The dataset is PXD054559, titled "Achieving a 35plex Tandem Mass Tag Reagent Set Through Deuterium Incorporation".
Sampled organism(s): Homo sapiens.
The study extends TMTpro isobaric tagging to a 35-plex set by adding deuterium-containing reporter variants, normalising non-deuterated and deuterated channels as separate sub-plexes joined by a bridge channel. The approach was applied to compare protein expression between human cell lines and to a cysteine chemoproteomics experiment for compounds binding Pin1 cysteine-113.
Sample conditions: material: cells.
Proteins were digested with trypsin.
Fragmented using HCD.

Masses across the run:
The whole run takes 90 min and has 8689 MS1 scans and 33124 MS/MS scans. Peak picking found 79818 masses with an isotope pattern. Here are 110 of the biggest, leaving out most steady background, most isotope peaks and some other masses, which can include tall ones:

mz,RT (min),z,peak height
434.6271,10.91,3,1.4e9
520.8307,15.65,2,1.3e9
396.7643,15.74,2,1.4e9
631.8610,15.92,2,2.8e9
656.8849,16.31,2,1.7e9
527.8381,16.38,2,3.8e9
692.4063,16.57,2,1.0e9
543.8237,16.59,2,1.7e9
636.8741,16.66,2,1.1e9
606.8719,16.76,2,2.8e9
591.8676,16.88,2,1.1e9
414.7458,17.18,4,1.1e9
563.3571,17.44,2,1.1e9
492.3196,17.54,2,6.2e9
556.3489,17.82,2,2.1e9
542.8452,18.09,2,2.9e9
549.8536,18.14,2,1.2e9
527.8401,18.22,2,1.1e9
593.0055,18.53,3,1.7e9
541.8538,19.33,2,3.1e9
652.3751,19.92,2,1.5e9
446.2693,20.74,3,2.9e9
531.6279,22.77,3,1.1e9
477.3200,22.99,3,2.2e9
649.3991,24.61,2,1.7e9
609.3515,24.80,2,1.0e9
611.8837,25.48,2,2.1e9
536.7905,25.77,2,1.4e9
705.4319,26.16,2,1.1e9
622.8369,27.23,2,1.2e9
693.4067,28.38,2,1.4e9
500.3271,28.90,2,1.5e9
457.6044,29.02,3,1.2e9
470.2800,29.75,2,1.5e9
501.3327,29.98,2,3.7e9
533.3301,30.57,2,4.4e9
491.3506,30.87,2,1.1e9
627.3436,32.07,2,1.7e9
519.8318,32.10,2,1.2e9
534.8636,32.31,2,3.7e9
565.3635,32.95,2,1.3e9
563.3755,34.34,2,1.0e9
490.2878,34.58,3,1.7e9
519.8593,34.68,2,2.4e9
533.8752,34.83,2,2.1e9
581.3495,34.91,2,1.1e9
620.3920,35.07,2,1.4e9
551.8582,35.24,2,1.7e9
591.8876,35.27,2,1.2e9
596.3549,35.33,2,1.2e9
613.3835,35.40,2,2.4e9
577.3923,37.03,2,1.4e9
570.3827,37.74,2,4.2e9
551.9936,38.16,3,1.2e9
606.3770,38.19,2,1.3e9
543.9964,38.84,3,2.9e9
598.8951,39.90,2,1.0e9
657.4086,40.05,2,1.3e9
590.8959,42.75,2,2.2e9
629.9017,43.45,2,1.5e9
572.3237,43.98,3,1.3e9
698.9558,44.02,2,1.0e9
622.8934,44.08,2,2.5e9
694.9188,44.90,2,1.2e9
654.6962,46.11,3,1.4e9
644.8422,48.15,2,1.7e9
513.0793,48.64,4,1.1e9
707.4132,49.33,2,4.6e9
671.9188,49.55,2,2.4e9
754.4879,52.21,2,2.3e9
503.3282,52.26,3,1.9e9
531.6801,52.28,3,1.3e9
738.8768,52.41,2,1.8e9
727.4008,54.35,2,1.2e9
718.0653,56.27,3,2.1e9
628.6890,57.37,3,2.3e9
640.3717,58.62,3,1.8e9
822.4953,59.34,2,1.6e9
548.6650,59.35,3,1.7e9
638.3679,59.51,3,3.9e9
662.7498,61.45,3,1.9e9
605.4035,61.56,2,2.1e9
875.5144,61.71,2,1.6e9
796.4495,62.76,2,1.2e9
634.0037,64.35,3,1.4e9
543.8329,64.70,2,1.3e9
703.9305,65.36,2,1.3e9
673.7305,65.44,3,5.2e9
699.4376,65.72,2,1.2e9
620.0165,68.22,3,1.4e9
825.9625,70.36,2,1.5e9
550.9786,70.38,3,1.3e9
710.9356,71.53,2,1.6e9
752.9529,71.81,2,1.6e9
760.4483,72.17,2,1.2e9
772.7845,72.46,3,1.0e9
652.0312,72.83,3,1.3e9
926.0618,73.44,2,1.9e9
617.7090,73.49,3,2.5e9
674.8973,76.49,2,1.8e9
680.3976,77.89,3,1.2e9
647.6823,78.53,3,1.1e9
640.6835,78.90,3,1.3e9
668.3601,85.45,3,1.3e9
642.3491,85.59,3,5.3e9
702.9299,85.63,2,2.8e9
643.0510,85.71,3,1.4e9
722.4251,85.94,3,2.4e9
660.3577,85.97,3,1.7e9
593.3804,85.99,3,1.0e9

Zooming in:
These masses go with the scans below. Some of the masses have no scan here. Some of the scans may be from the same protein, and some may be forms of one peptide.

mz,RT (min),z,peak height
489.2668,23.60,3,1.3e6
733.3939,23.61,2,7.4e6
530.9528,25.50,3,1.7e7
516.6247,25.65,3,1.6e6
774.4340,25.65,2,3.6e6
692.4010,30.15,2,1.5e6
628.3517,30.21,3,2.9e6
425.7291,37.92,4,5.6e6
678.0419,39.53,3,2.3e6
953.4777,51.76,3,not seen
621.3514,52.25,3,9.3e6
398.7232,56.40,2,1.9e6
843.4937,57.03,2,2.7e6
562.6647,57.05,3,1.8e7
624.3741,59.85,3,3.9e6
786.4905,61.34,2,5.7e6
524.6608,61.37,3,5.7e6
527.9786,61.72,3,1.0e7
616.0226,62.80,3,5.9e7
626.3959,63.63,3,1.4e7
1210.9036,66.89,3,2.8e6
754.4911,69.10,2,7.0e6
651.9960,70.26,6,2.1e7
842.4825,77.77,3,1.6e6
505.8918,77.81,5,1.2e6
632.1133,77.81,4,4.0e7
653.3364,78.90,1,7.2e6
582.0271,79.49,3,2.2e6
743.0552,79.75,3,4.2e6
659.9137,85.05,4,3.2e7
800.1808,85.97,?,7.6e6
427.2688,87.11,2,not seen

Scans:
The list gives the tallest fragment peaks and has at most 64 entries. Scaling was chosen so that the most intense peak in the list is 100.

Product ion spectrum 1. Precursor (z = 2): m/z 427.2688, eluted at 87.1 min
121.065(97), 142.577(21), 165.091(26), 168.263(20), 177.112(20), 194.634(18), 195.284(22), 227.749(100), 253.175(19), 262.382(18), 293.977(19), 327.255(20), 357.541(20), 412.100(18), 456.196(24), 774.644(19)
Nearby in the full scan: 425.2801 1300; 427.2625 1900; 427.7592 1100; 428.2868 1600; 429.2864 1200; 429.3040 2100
Annotation: -
Interpretation: no confident match

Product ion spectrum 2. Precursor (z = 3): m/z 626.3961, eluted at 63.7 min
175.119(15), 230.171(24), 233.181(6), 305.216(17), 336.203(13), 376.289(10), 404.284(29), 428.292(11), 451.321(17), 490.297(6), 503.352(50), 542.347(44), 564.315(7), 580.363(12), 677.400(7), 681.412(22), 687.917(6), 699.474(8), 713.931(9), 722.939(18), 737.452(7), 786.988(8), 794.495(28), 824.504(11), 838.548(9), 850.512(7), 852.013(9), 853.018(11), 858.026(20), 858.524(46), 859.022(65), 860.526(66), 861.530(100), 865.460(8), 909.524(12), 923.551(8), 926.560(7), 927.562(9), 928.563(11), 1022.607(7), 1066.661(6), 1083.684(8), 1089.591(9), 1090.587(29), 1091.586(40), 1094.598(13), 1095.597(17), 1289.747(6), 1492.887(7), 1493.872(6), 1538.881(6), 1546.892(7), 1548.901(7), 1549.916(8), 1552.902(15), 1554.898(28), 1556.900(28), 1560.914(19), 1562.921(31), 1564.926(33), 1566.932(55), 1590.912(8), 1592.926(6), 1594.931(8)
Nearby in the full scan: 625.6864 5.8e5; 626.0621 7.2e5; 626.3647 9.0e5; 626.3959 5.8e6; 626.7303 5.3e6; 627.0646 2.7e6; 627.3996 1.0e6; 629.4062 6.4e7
Annotation: 451.321 (y1), 580.363 (y2), 681.412 (y3), 794.495 (y4), 909.524 (y5), 1022.607 (y6), 687.917 (y9 2+), 737.452 (y10 2+), 404.284 (b1), 503.352 (b2), 699.474 (b4), 428.292 (b5 2+), 1083.684 (b7), 542.347 (b7 2+), 713.931 (b10 2+), 838.548 (b5-NH3), 1066.661 (b7-NH3), 376.289 (a1), 305.216 (whole tag)
Interpretation: [+304.2071]-VVPVRLDLTEK[+304.2071]
Estimated probability: 99%
Source protein: Gamma-glutamyl hydrolase (GGH, Q92820)

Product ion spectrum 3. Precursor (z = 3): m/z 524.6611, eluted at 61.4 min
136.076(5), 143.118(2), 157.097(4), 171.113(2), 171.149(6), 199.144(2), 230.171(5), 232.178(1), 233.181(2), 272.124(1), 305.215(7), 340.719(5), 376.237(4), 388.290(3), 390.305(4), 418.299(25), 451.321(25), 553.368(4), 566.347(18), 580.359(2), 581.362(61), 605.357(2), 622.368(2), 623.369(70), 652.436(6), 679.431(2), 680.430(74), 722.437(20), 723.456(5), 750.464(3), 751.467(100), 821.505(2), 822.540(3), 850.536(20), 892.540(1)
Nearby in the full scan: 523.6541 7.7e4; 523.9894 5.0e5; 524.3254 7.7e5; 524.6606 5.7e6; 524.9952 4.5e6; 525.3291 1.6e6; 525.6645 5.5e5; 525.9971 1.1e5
Annotation: 451.321 (y1), 566.347 (y2), 623.369 (y3), 722.437 (y4), 821.505 (y5), 892.540 (y6), 418.299 (b1), 581.362 (b2), 680.430 (b3), 751.467 (b4), 850.536 (b5), 605.357 (y3-H2O), 390.305 (a1), 553.368 (a2), 652.436 (a3), 822.540 (a5), 143.118 (internal VA-CO), 157.097 (internal VG), 171.113 (internal VA), 171.149 (internal VV-CO), 199.144 (internal VV), 272.124 (internal VGD), 136.076 (imm Y), 305.215 (whole tag)
Interpretation: [+304.2071]-LYVAVVGDK[+304.2071]
Estimated probability: 99%
Source protein: Arf-GAP with Rho-GAP domain, ANK repeat and PH domain-containing protein 1 (ARAP1, Q96P48)

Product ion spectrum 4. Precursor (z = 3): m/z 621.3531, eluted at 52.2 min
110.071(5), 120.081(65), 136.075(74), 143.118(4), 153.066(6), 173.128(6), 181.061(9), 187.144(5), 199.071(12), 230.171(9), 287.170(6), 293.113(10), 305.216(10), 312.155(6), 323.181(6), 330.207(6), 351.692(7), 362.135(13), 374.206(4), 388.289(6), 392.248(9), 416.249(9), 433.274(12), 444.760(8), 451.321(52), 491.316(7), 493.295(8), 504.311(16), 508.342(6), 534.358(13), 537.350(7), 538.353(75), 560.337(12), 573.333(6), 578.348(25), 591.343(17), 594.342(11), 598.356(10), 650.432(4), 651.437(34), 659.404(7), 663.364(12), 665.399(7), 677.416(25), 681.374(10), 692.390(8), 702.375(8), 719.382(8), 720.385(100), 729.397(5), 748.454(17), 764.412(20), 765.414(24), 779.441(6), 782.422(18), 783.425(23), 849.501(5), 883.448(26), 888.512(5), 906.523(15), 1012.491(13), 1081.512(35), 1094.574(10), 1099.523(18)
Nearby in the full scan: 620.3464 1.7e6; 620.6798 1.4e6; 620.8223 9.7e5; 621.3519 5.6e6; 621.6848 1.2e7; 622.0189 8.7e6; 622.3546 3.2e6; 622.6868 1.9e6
Annotation: 451.321 (y1), 598.356 (y2), 729.397 (y3), 392.248 (b1), 491.316 (b2), 578.348 (b3), 677.416 (b4), 748.454 (b5), 849.501 (b6), 906.523 (b7), 534.358 (y2-CH4SO), 665.399 (y3-CH4SO), 779.441 (y4-CH4SO), 560.337 (b3-H2O), 659.404 (b4-H2O), 888.512 (b7-H2O), 305.216 (whole tag)
Interpretation: [+304.2071]-SVSVATGLNMM[+15.9949]K[+304.2071]
Estimated probability: 95%
Not ruled out: [+304.2071]-SVSVATGLNM[+15.9949]MK[+304.2071] (5%)
Source protein: BAR/IMD domain-containing adapter protein 2-like 1 (BAIAP2L1, Q9UHR4)

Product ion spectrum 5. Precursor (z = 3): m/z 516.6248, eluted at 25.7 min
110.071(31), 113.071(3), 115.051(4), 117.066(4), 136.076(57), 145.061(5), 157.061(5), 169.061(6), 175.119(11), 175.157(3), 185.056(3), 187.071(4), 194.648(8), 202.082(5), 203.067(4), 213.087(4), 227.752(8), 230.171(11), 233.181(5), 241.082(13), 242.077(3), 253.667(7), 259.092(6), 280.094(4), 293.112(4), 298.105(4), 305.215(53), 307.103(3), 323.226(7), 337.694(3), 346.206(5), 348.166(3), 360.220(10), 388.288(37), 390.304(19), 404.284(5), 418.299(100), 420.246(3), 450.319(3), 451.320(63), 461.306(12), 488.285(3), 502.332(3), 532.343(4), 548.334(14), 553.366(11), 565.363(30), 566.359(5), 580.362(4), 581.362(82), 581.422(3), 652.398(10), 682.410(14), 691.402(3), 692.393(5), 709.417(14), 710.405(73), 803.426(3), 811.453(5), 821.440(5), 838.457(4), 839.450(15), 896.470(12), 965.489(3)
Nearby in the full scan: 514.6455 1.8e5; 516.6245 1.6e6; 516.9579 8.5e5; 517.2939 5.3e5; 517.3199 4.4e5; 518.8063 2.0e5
Annotation: 451.320 (y1), 565.363 (y2), 652.398 (y3), 709.417 (y4), 838.457 (y5), 418.299 (b1), 581.362 (b2), 710.405 (b3), 839.450 (b4), 896.470 (b5), 548.334 (y2-NH3), 691.402 (y4-H2O), 346.206 (y4-H2O 2+), 692.393 (b3-H2O), 821.440 (b4-H2O), 965.489 (b6-H2O), 390.304 (a1), 553.366 (a2), 682.410 (a3), 811.453 (a4), 117.066 (internal GS-CO), 145.061 (internal GS), 169.061 (internal EG-H2O), 187.071 (internal EG), 202.082 (internal SN), 241.082 (internal EE-H2O), 259.092 (internal EE), 293.112 (internal YE), 136.076 (imm Y), 305.215 (whole tag)
Interpretation: [+304.2071]-LYEEGSNK[+304.2071]
Estimated probability: 99%
Source protein: Proteasome subunit alpha type-3 (PSMA3, P25788)

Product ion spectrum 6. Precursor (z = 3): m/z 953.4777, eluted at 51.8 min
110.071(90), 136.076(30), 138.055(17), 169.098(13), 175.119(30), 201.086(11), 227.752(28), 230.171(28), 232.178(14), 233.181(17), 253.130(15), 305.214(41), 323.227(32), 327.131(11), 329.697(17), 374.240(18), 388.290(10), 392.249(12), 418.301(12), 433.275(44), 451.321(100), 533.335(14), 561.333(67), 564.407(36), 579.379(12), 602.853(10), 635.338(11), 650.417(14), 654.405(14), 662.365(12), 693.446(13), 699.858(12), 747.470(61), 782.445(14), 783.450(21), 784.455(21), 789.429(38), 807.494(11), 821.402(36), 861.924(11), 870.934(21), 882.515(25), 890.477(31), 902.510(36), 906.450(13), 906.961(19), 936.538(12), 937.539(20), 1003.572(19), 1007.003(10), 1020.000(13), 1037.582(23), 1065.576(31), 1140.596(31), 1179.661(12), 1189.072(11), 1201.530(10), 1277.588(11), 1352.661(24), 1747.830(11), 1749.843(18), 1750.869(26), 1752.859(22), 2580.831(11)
Annotation: 451.321 (y1), 564.407 (y2), 693.446 (y3), 807.494 (y4), 936.538 (y5), 1037.582 (y6), 433.275 (b1), 561.333 (b2), 789.429 (b4), 902.510 (b5), 1065.576 (b6), 533.335 (a2), 110.071 (imm H), 136.076 (imm Y), 305.214 (whole tag)
Interpretation: [+304.2071]-QQPMIYIC[+57.0215]GEC[+57.0215]HTENEIK[+304.2071]
Estimated probability: 99%
Source protein: DNA-directed RNA polymerases I, II, and III subunit RPABC4 (POLR2K, P53803)

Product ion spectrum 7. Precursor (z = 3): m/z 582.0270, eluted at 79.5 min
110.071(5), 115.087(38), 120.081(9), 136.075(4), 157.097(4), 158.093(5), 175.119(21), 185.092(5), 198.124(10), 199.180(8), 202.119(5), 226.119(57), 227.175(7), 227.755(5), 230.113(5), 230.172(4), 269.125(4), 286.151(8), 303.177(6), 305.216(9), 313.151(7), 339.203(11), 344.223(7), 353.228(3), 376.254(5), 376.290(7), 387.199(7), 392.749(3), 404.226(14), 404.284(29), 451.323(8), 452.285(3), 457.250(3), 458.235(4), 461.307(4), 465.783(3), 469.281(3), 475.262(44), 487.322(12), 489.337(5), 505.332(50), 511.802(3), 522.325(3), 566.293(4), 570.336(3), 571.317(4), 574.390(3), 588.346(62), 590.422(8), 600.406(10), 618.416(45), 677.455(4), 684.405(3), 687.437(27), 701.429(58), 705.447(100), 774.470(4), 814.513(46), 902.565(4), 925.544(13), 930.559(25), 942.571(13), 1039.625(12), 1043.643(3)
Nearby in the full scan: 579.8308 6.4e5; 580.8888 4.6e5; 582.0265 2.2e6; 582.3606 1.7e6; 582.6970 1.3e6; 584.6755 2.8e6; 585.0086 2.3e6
Annotation: 175.119 (y1), 303.177 (y2), 404.226 (y3), 475.262 (y4), 588.346 (y5), 701.429 (y6), 814.513 (y7), 942.571 (y8), 1039.625 (y9), 404.284 (b1), 505.332 (b2), 618.416 (b3), 705.447 (b4), 930.559 (b6), 1043.643 (b7), 158.093 (y1-NH3), 286.151 (y2-NH3), 387.199 (y3-NH3), 457.250 (y4-H2O), 458.235 (y4-NH3), 570.336 (y5-H2O), 571.317 (y5-NH3), 684.405 (y6-NH3), 925.544 (y8-NH3), 511.802 (y9-NH3 2+), 487.322 (b2-H2O), 600.406 (b3-H2O), 687.437 (b4-H2O), 376.290 (a1), 590.422 (a3), 677.455 (a4), 902.565 (a6), 157.097 (internal SP-CO), 185.092 (internal SP), 198.124 (internal PQ-CO), 199.180 (internal LL-CO), 202.119 (internal TQ-CO), 226.119 (internal PQ), 227.175 (internal LL), 230.113 (internal TQ), 313.151 (internal SPQ), 339.203 (internal PQL), 452.285 (internal PQLL), 305.216 (whole tag)
Interpretation: [+304.2071]-VTISPQLLLATQR
Estimated probability: 99%
Source protein: Metal transporter CNNM3 (CNNM3, Q8NE01)

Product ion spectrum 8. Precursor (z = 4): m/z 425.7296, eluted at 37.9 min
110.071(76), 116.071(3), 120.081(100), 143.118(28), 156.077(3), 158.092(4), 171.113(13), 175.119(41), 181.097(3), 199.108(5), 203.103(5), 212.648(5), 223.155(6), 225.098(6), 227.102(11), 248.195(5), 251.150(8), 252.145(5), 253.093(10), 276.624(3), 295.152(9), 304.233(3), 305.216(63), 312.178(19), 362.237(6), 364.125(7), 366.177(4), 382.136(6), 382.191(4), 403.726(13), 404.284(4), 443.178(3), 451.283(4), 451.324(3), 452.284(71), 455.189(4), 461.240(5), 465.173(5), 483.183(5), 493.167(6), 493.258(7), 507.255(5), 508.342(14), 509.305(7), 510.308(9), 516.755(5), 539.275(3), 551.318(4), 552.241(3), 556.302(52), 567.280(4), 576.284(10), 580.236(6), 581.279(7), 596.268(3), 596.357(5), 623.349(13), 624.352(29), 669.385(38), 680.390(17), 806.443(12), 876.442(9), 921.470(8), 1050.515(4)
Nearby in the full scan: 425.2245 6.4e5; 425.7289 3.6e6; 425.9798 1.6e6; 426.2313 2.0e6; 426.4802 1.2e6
Annotation: 175.119 (y1), 312.178 (y2), 556.302 (y4), 669.385 (y5), 806.443 (y6), 403.726 (y6 2+), 921.470 (y7), 461.240 (y7 2+), 1050.515 (y8), 576.284 (y9 2+), 452.284 (b1), 158.092 (y1-NH3), 295.152 (y2-NH3), 539.275 (y4-NH3), 516.755 (y8-H2O 2+), 567.280 (y9-H2O 2+), 876.442 (b5-H2O), 507.255 (b6-H2O 2+), 171.113 (internal PT-CO), 181.097 (internal PT-H2O), 199.108 (internal PT), 223.155 (internal HL-CO), 225.098 (internal DH-CO), 251.150 (internal HL), 253.093 (internal DH), 364.125 (internal EDH-H2O), 366.177 (internal DHL), 382.136 (internal EDH), 382.191 (internal HLM), 443.178 (internal PTED), 483.183 (internal TEDH), 580.236 (internal PTEDH), 110.071 (imm H), 120.081 (imm F), 305.216 (whole tag)
Interpretation: [+304.2071]-FPTEDHLMIHR
Estimated probability: 99%
Source protein: Cyclic AMP-responsive element-binding protein 5 (CREB5, Q02930)

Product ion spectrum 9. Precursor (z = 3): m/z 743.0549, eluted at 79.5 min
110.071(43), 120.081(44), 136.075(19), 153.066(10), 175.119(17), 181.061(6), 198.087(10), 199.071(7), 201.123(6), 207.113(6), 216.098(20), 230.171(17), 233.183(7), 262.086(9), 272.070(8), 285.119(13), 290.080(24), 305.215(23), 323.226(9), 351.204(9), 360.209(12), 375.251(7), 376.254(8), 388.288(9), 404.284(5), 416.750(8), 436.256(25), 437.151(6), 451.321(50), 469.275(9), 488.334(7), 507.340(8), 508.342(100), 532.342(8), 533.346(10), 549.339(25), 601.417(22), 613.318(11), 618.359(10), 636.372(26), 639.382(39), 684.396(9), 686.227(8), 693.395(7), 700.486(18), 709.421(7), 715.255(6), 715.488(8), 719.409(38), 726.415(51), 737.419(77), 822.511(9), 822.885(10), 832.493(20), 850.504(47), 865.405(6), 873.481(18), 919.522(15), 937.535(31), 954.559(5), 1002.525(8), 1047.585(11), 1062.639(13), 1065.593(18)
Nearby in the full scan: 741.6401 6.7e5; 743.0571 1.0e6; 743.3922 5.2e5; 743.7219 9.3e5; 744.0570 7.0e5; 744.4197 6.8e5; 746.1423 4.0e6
Annotation: 451.321 (y1), 508.342 (y2), 639.382 (y3), 726.415 (y4), 873.481 (y5), 1002.525 (y6), 436.256 (b1), 549.339 (b2), 636.372 (b3), 737.419 (b4), 850.504 (b5), 937.535 (b6), 1065.593 (b7), 618.359 (b3-H2O), 719.409 (b4-H2O), 832.493 (b5-H2O), 919.522 (b6-H2O), 1047.585 (b7-H2O), 709.421 (a4), 822.511 (a5), 198.087 (internal SQ-H2O), 201.123 (internal LS), 216.098 (internal SQ), 262.086 (internal C[+57.0215]E-CO), 272.070 (internal C[+57.0215]E-H2O), 290.080 (internal C[+57.0215]E), 437.151 (internal C[+57.0215]EF), 120.081 (imm F), 305.215 (whole tag)
Interpretation: [+304.2071]-MLSTLSQC[+57.0215]EFSMGK[+304.2071]
Estimated probability: 99%
Source protein: THO complex subunit 7 (THOC7, Q6I9Y2)

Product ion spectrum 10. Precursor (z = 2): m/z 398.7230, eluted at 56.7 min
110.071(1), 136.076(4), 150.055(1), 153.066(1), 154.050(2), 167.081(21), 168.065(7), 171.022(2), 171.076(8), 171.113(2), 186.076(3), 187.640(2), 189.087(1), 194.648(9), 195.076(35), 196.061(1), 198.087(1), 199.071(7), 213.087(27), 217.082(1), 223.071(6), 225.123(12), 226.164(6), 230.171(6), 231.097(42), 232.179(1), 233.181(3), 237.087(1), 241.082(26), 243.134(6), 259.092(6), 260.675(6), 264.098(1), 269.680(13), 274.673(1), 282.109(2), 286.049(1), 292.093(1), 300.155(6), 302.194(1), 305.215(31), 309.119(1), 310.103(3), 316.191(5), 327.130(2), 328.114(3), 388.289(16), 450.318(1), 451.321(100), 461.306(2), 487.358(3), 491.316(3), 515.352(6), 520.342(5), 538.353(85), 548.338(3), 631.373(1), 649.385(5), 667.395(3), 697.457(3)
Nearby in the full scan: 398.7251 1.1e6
Annotation: -
Interpretation: no peptide assigned

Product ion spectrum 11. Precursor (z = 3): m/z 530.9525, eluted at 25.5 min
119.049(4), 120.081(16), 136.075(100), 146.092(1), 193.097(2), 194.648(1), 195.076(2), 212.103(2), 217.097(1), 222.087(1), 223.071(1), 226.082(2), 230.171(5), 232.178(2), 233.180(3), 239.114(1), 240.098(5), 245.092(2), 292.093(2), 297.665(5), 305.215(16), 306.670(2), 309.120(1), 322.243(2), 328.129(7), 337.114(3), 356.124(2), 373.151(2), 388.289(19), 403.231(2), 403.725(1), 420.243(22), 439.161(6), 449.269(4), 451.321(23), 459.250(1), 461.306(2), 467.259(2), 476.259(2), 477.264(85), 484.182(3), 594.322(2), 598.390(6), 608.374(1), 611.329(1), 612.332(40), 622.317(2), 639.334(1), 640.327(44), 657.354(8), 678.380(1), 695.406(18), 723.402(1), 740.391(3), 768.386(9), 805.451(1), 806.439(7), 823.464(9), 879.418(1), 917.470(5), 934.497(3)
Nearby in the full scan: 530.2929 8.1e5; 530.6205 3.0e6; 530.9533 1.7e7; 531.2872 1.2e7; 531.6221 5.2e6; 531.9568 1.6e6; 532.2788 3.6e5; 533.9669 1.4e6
Annotation: -
Interpretation: unknown

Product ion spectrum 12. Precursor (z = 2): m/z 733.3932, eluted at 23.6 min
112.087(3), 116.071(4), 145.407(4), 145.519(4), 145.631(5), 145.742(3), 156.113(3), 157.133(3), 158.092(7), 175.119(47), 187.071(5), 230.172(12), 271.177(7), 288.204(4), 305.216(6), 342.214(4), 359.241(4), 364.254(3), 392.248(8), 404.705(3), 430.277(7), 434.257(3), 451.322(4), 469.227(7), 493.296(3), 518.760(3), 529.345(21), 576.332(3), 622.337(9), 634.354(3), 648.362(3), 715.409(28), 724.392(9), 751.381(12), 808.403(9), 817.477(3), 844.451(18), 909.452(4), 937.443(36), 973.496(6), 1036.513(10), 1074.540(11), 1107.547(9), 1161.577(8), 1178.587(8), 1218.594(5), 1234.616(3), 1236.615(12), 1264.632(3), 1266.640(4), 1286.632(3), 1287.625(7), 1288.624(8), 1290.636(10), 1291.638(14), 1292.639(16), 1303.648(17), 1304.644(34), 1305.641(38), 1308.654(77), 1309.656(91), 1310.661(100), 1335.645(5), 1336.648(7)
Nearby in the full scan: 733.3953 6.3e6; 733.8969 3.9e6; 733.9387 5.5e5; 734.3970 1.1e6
Annotation: 175.119 (y1), 288.204 (y2), 359.241 (y3), 430.277 (y4), 529.345 (y5), 715.409 (y7), 844.451 (y8), 973.496 (y9), 1074.540 (y10), 392.248 (b1), 493.296 (b2), 622.337 (b3), 751.381 (b4), 808.403 (b5), 937.443 (b6), 1036.513 (b7), 1107.547 (b8), 1178.587 (b9), 158.092 (y1-NH3), 271.177 (y2-NH3), 342.214 (y3-NH3), 364.254 (a1), 909.452 (a6), 724.392 (precursor-H2O 2+), 112.087 (imm R-NH3), 305.216 (whole tag)
Interpretation: [+304.2071]-STEEGEVAALR
Estimated probability: 99%
Source protein: Forkhead box protein O3B (FOXO3B, A0A2Z4LIS9) (or a close relative)

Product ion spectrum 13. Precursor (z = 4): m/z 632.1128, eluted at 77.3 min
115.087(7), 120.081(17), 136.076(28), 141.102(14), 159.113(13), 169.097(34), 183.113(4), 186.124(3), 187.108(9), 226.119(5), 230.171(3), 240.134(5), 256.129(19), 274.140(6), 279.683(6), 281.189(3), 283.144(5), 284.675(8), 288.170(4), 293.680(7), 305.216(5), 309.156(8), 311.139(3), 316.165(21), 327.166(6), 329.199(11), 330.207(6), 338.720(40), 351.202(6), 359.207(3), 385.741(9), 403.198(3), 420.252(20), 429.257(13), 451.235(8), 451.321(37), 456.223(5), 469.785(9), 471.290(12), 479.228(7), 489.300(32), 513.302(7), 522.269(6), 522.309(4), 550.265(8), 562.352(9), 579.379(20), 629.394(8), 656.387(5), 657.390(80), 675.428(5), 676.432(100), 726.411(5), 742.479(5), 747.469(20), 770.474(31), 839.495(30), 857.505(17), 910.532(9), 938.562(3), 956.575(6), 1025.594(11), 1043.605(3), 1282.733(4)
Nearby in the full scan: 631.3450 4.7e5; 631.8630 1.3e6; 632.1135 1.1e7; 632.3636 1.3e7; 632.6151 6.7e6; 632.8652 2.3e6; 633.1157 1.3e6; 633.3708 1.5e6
Annotation: 451.321 (y1), 579.379 (y2), 676.432 (y3), 338.720 (y3 2+), 747.469 (y4), 910.532 (y5), 489.300 (b2), 657.390 (b4), 770.474 (b5), 857.505 (b6), 956.575 (b7), 1043.605 (b8), 562.352 (y2-NH3), 330.207 (y3-NH3 2+), 471.290 (b2-H2O), 839.495 (b6-H2O), 938.562 (b7-H2O), 1025.594 (b8-H2O), 1282.733 (b11-H2O), 629.394 (a4), 742.479 (a5), 141.102 (internal PA-CO), 159.113 (internal SV-CO), 169.097 (internal PA), 187.108 (internal SV), 226.119 (internal PQ), 240.134 (internal APA), 256.129 (internal SPA), 274.140 (internal SVS), 283.144 (internal FY-CO), 311.139 (internal FY), 316.165 (internal PAF), 327.166 (internal SAPA), 479.228 (internal PAFY), 550.265 (internal PAFYA), 120.081 (imm F), 136.076 (imm Y), 305.216 (whole tag)
Interpretation: [+304.2071]-PSPAISVSVSAPAFYAPQK[+304.2071]
Estimated probability: 99%
Source protein: Zyxin (ZYX, Q15942)

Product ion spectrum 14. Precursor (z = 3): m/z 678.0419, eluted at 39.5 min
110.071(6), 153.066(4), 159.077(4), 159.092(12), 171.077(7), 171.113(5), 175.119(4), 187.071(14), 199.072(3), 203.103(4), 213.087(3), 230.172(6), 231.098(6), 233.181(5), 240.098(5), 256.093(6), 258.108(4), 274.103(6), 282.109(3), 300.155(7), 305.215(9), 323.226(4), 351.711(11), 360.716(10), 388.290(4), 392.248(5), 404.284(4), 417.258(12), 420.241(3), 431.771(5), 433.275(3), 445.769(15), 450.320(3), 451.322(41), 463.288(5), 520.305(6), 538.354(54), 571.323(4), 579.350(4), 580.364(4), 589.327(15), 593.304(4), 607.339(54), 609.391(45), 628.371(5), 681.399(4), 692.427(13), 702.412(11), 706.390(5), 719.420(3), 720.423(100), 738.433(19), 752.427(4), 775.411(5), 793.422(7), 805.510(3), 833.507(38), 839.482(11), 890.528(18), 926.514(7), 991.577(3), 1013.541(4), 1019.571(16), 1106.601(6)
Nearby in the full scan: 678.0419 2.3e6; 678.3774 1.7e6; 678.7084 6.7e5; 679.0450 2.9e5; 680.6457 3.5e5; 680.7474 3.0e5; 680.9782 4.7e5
Annotation: 451.322 (y1), 538.354 (y2), 609.391 (y3), 738.433 (y4), 839.482 (y5), 420.241 (y5 2+), 926.514 (y6), 1013.541 (y7), 392.248 (b1), 463.288 (b2), 520.305 (b3), 607.339 (b4), 720.423 (b5), 833.507 (b6), 890.528 (b7), 1019.571 (b8), 1106.601 (b9), 360.716 (y4-H2O 2+), 589.327 (b4-H2O), 702.412 (b5-H2O), 692.427 (a5), 805.510 (a6), 991.577 (a8), 159.077 (internal AS), 171.113 (internal LG), 187.071 (internal GE), 203.103 (internal TE-CO), 213.087 (internal TE-H2O), 231.098 (internal TE), 256.093 (internal GES-H2O), 274.103 (internal GES), 300.155 (internal LGE), 305.215 (whole tag)
Interpretation: [+304.2071]-SAGSILGESSTEASK[+304.2071]
Estimated probability: 99%
Source protein: Transcription factor RelB (RELB, Q01201)

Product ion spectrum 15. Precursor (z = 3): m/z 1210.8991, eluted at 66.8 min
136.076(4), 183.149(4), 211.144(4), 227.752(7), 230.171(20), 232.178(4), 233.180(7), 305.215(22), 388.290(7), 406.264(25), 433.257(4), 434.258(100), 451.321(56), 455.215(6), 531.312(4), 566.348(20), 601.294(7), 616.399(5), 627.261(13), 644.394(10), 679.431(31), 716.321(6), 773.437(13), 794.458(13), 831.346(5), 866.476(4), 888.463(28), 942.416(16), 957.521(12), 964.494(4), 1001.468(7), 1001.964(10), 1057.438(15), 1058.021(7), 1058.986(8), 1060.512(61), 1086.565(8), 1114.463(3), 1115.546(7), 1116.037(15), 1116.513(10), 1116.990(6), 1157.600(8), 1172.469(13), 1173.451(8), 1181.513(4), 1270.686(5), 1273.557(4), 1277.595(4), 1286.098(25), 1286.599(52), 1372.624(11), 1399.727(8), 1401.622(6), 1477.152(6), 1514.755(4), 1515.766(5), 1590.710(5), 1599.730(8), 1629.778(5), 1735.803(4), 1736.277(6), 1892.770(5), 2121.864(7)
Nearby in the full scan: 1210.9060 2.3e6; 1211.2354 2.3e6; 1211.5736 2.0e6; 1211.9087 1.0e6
Annotation: 451.321 (y1), 566.348 (y2), 679.431 (y3), 794.458 (y4), 957.521 (y5), 1086.565 (y6), 1157.600 (y7), 1270.686 (y8), 1399.727 (y9), 1514.755 (y10), 1629.778 (y11), 1058.021 (y15 2+), 1115.546 (y16 2+), 1286.098 (y19 2+), 434.258 (b1), 531.312 (b2), 644.394 (b3), 773.437 (b4), 888.463 (b5), 1060.512 (b7), 1286.599 (b9), 1001.468 (b15 2+), 1058.986 (b16 2+), 1277.595 (y19-NH3 2+), 406.264 (a1), 616.399 (a3), 183.149 (internal PL-CO), 211.144 (internal PL), 455.215 (internal PLED), 627.261 (internal PLEDGD), 136.076 (imm Y), 305.215 (whole tag), 1001.964 (b15 2+ 13C), 1515.766 (y10 13C)
Interpretation: [+304.2071]-EPLEDGDPEDDRTLDDDELAEYDLDK[+304.2071]
Estimated probability: 99%
Source protein: Periodic tryptophan protein 1 homolog (PWP1, Q13610)

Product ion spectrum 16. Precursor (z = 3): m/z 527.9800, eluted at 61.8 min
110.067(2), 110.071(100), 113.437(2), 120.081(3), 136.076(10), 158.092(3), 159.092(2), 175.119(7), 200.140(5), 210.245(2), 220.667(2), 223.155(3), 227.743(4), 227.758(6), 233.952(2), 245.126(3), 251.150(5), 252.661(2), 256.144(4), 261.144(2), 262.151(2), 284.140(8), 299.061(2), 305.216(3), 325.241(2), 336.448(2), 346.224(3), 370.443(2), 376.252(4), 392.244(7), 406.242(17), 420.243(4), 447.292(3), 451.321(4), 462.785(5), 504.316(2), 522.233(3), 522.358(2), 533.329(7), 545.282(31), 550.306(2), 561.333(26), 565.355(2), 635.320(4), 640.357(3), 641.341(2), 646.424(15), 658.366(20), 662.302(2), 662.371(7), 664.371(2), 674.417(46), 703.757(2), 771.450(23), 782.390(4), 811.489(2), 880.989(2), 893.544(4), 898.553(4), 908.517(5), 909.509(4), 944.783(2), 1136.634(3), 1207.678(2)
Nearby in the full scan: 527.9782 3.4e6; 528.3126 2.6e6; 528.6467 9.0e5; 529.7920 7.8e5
Annotation: 175.119 (y1), 262.151 (y2), 545.282 (y4), 658.366 (y5), 771.450 (y6), 908.517 (y7), 376.252 (b1), 447.292 (b2), 504.316 (b3), 561.333 (b4), 674.417 (b5), 811.489 (b6), 406.242 (b6 2+), 462.785 (b7 2+), 158.092 (y1-NH3), 245.126 (y2-NH3), 640.357 (y5-H2O), 641.341 (y5-NH3), 646.424 (a5), 223.155 (internal LH-CO), 251.150 (internal LH), 256.144 (internal PW-CO), 284.140 (internal PW), 110.071 (imm H), 159.092 (imm W), 305.216 (whole tag)
Interpretation: [+304.2071]-AAGGLHLLPWSR
Estimated probability: 99%
Source protein: Uncharacterized protein KIAA2013 (KIAA2013, Q8IYS2)
Probable second peptide in the scan: [+304.2071]-DIEHFLEMSR (3+, m/z 527.61): 522.233 (y4), 533.329 (b2), 635.320 (y5), 662.371 (b3), 782.390 (y6)

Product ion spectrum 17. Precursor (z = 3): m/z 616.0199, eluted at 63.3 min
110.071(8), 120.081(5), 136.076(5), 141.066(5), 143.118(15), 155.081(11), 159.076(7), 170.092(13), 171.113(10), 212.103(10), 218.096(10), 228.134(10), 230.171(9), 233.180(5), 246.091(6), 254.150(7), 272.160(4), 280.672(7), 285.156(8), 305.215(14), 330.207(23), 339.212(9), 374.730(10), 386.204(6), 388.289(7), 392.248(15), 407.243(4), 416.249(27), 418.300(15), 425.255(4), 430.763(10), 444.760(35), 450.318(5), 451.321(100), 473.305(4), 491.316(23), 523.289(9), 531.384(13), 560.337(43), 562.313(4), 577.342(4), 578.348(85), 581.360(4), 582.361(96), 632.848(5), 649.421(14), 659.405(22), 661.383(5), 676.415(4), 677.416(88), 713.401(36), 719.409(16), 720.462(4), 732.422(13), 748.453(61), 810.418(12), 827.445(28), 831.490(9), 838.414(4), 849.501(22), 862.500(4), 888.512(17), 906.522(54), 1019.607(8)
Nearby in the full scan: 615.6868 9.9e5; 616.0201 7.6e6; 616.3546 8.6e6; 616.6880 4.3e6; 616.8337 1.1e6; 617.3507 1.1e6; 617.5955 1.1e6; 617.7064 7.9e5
Against scan 4, the neutral mass is about 16.00 Da lighter. Shared peaks include scan 4's b1, b2, b3, b4, b5, b6, b7 and y1. Shifted by that mass: that scan's y2 to 582.361, y3 to 713.401.
Annotation: 451.321 (y1), 582.361 (y2), 713.401 (y3), 827.445 (y4), 392.248 (b1), 491.316 (b2), 578.348 (b3), 677.416 (b4), 748.453 (b5), 849.501 (b6), 906.522 (b7), 1019.607 (b8), 810.418 (y4-NH3), 473.305 (b2-H2O), 560.337 (b3-H2O), 659.405 (b4-H2O), 831.490 (b6-H2O), 888.512 (b7-H2O), 649.421 (a4), 720.462 (a5), 141.066 (internal TG-H2O), 143.118 (internal VA-CO), 159.076 (internal TG), 171.113 (internal VA), 218.096 (internal NM-CO), 228.134 (internal LN), 246.091 (internal NM), 254.150 (internal VAT-H2O), 272.160 (internal VAT), 285.156 (internal GLN), 386.204 (internal TGLN), 305.215 (whole tag)
Interpretation: [+304.2071]-SVSVATGLNMMK[+304.2071]
Estimated probability: 99%
Source protein: BAR/IMD domain-containing adapter protein 2-like 1 (BAIAP2L1, Q9UHR4)

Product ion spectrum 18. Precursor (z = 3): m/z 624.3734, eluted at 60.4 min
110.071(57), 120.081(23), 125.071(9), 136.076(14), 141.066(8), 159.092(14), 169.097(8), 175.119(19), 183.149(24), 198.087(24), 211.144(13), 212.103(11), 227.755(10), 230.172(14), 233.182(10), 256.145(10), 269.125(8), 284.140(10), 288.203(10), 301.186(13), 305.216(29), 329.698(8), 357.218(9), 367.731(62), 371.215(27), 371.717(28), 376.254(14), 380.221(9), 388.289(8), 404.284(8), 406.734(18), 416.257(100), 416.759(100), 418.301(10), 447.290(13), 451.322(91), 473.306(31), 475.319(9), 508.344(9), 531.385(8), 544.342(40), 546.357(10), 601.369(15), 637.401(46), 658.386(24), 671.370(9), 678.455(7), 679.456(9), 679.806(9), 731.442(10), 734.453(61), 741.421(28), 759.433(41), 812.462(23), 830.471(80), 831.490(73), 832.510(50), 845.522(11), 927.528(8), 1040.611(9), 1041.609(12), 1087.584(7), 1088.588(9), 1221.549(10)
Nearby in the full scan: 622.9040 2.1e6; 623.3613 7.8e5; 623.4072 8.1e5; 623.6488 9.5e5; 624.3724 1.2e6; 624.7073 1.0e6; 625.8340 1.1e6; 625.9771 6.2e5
Annotation: 451.322 (y1), 637.401 (y2), 734.453 (y3), 367.731 (y3 2+), 416.257 (y4 2+), 473.306 (b2), 544.342 (b3), 601.369 (b4), 658.386 (b5), 759.433 (b6), 830.471 (b7), 927.528 (b8), 1040.611 (b9), 741.421 (b6-H2O), 812.462 (b7-H2O), 731.442 (a6), 169.097 (internal AP), 183.149 (internal PL-CO), 211.144 (internal PL), 256.145 (internal PW-CO), 284.140 (internal PW), 159.092 (imm W), 305.216 (whole tag), 416.759 (y4 2+ 13C), 1041.609 (b9 13C)
Interpretation: [+304.2071]-PAAGGTAPLPPWK[+304.2071]
Estimated probability: 99%
Source protein: Zyxin (ZYX, Q15942)

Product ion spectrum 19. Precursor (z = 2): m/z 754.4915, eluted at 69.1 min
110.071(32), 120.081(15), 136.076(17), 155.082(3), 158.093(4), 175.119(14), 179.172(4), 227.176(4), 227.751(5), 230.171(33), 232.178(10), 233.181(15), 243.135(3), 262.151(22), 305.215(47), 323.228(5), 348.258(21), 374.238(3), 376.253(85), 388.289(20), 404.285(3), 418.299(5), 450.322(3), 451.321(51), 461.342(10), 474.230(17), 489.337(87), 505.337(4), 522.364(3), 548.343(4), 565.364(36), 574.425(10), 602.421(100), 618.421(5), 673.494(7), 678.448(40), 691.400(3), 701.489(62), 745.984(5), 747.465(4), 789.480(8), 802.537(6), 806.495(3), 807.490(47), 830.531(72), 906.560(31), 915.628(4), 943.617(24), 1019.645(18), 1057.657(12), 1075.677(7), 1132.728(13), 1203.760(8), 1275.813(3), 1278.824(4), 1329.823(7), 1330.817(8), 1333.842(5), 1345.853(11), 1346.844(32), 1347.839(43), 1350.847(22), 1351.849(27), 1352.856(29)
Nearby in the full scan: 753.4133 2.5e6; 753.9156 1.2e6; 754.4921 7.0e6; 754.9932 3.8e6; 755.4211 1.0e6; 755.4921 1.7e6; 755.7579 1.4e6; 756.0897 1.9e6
Annotation: 451.321 (y1), 565.364 (y2), 678.448 (y3), 807.490 (y4), 906.560 (y5), 1019.645 (y6), 1132.728 (y7), 376.253 (b1), 489.337 (b2), 602.421 (b3), 701.489 (b4), 830.531 (b5), 943.617 (b6), 1057.657 (b7), 789.480 (y4-H2O), 348.258 (a1), 461.342 (a2), 574.425 (a3), 673.494 (a4), 802.537 (a5), 745.984 (precursor-NH3 2+), 227.176 (internal LL), 243.135 (internal EL), 305.215 (whole tag)
Interpretation: [+304.2071]-ALLVELNK[+304.2071]
Estimated probability: 99%
Source protein: Terminal uridylyltransferase 7 (TUT7, Q5VYS8)

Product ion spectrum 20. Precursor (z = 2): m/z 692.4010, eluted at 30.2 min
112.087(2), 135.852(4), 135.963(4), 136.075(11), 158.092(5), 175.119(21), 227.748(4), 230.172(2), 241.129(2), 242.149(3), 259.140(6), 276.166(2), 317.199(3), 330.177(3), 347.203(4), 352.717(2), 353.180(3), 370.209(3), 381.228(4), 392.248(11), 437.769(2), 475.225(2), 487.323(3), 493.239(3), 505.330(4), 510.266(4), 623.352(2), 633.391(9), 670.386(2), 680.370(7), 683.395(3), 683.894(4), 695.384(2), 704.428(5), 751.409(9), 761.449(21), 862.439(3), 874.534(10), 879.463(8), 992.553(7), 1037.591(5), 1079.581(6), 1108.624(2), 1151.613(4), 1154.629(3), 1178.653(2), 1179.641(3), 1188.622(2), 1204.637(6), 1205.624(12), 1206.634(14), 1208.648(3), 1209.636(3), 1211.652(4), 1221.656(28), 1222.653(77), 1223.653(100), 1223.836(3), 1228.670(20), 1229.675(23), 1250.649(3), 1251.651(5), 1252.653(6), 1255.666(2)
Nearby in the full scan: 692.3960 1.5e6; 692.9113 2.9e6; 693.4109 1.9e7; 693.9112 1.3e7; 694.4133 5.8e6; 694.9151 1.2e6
Annotation: 175.119 (y1), 276.166 (y2), 347.203 (y3), 510.266 (y4), 623.352 (y5), 680.370 (y6), 751.409 (y7), 879.463 (y8), 992.553 (y9), 392.248 (b1), 505.330 (b2), 633.391 (b3), 704.428 (b4), 761.449 (b5), 874.534 (b6), 1037.591 (b7), 1108.624 (b8), 158.092 (y1-NH3), 259.140 (y2-NH3), 330.177 (y3-NH3), 493.239 (y4-NH3), 862.439 (y8-NH3), 487.323 (b2-H2O), 683.395 (precursor-H2O 2+), 683.894 (precursor-NH3 2+), 242.149 (internal AGI), 370.209 (internal IQAG), 112.087 (imm R-NH3), 136.075 (imm Y)
Interpretation: [+304.2071]-SIQAGIYATR
Estimated probability: 99%
Source protein: Sorbitol dehydrogenase (SORD, Q00796)

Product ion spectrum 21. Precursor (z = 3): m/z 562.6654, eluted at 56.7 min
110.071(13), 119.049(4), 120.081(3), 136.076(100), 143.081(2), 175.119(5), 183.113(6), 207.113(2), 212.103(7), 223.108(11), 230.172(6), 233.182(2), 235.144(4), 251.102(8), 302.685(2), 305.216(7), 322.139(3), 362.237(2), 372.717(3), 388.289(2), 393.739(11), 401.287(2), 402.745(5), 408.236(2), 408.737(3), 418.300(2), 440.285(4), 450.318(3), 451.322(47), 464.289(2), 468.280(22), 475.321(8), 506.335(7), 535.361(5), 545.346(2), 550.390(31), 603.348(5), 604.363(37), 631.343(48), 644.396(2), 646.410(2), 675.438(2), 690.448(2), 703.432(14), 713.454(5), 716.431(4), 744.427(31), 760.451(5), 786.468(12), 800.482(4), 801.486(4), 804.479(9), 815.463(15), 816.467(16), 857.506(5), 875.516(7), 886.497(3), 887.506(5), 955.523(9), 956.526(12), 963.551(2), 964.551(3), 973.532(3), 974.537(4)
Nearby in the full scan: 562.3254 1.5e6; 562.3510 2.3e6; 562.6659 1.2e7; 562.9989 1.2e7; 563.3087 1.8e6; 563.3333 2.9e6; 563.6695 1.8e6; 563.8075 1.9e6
Annotation: 451.322 (y1), 550.390 (y2), 713.454 (y3), 800.482 (y4), 468.280 (b1), 631.343 (b2), 744.427 (b3), 815.463 (b4), 886.497 (b5), 973.532 (b6), 955.523 (b6-H2O), 440.285 (a1), 603.348 (a2), 716.431 (a3), 143.081 (internal AA), 223.108 (internal SY-CO), 251.102 (internal SY), 322.139 (internal ASY), 136.076 (imm Y), 305.216 (whole tag), 801.486 (y4 13C)
Interpretation: [+304.2071]-YYIAASYVK[+304.2071]
Estimated probability: 99%
Source protein: Gamma-glutamyl hydrolase (GGH, Q92820)

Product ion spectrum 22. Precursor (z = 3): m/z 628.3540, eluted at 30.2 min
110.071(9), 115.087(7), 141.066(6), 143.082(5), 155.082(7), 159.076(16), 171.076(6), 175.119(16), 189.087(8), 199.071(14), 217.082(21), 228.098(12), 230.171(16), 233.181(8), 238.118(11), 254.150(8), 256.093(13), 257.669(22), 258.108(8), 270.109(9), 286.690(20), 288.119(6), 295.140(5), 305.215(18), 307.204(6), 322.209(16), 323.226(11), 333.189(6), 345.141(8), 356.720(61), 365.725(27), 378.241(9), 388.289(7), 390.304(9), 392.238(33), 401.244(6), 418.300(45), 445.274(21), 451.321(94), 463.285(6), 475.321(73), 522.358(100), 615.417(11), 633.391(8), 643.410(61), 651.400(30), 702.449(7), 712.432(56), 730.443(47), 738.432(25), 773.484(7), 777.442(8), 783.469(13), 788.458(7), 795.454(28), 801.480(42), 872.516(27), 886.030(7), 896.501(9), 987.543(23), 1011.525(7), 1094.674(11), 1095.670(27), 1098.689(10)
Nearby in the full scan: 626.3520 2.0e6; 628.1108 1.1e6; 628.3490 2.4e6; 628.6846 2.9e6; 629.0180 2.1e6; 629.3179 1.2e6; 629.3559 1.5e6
Annotation: 451.321 (y1), 522.358 (y2), 651.400 (y3), 738.432 (y4), 795.454 (y5), 896.501 (y6), 1011.525 (y7), 418.300 (b1), 475.321 (b2), 643.410 (b4), 730.443 (b5), 801.480 (b6), 872.516 (b7), 987.543 (b8), 633.391 (y3-H2O), 777.442 (y5-H2O), 712.432 (b5-H2O), 783.469 (b6-H2O), 390.304 (a1), 615.417 (a4), 702.449 (a5), 773.484 (a6), 115.087 (internal AA-CO), 141.066 (internal AS-H2O), 143.082 (internal AA), 155.082 (internal GP), 159.076 (internal AS), 189.087 (internal DT-CO), 199.071 (internal DT-H2O), 217.082 (internal DT), 258.108 (internal AAD), 270.109 (internal ADT-H2O), 288.119 (internal ADT), 345.141 (internal SAAD), 305.215 (whole tag)
Interpretation: [+304.2071]-LGPASAADTGSEAK[+304.2071]
Estimated probability: 99%
Source protein: Telomeric repeat-binding factor 2-interacting protein 1 (TERF2IP, Q9NYB0)

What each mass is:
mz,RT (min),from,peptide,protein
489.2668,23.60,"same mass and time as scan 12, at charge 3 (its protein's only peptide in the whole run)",[+304.2071]-STEEGEVAALR,FOXO3B (or a close relative) (rests on one peptide)
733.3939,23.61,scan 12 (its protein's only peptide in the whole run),[+304.2071]-STEEGEVAALR,FOXO3B (or a close relative) (rests on one peptide)
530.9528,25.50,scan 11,no label,-
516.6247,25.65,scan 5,[+304.2071]-LYEEGSNK[+304.2071],PSMA3
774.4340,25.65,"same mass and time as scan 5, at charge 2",[+304.2071]-LYEEGSNK[+304.2071],PSMA3
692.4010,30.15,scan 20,[+304.2071]-SIQAGIYATR,SORD
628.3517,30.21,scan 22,[+304.2071]-LGPASAADTGSEAK[+304.2071],TERF2IP
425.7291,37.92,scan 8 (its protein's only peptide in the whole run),[+304.2071]-FPTEDHLMIHR,CREB5 (rests on one peptide)
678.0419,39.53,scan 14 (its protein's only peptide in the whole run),[+304.2071]-SAGSILGESSTEASK[+304.2071],RELB (rests on one peptide)
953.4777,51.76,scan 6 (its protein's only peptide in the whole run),[+304.2071]-QQPMIYIC[+57.0215]GEC[+57.0215]HTENEIK[+304.2071],POLR2K (rests on one peptide)
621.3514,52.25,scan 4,[+304.2071]-SVSVATGLNMM[+15.9949]K[+304.2071] (site uncertain),BAIAP2L1
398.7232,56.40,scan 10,no label,-
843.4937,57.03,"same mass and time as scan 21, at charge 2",[+304.2071]-YYIAASYVK[+304.2071],GGH
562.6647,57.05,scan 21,[+304.2071]-YYIAASYVK[+304.2071],GGH
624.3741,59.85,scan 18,[+304.2071]-PAAGGTAPLPPWK[+304.2071],ZYX
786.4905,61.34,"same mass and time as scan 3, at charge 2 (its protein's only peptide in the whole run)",[+304.2071]-LYVAVVGDK[+304.2071],ARAP1 (rests on one peptide)
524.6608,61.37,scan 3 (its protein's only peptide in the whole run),[+304.2071]-LYVAVVGDK[+304.2071],ARAP1 (rests on one peptide)
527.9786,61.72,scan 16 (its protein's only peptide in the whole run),[+304.2071]-AAGGLHLLPWSR,KIAA2013 (rests on one peptide)
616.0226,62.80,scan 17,[+304.2071]-SVSVATGLNMMK[+304.2071],BAIAP2L1
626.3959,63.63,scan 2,[+304.2071]-VVPVRLDLTEK[+304.2071],GGH
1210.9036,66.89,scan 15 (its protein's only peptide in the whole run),[+304.2071]-EPLEDGDPEDDRTLDDDELAEYDLDK[+304.2071],PWP1 (rests on one peptide)
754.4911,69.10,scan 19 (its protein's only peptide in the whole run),[+304.2071]-ALLVELNK[+304.2071],TUT7 (rests on one peptide)
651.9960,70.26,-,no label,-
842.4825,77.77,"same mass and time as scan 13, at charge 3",[+304.2071]-PSPAISVSVSAPAFYAPQK[+304.2071],ZYX
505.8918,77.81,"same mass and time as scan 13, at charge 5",[+304.2071]-PSPAISVSVSAPAFYAPQK[+304.2071],ZYX
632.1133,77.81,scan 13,[+304.2071]-PSPAISVSVSAPAFYAPQK[+304.2071],ZYX
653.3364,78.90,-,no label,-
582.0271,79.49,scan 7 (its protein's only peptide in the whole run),[+304.2071]-VTISPQLLLATQR,CNNM3 (rests on one peptide)
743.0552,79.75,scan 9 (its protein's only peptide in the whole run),[+304.2071]-MLSTLSQC[+57.0215]EFSMGK[+304.2071],THOC7 (rests on one peptide)
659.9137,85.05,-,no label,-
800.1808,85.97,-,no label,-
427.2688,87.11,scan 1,no label,-

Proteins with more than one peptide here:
- Scans 2 and 21: 2 peptides of Gamma-glutamyl hydrolase (GGH, Q92820). These scans cover residues 54-62 and 71-81 of its 318 residues.
- Scans 13 and 18: 2 peptides of Zyxin (ZYX, Q15942). These scans cover residues 6-24 and 189-201 of its 572 residues.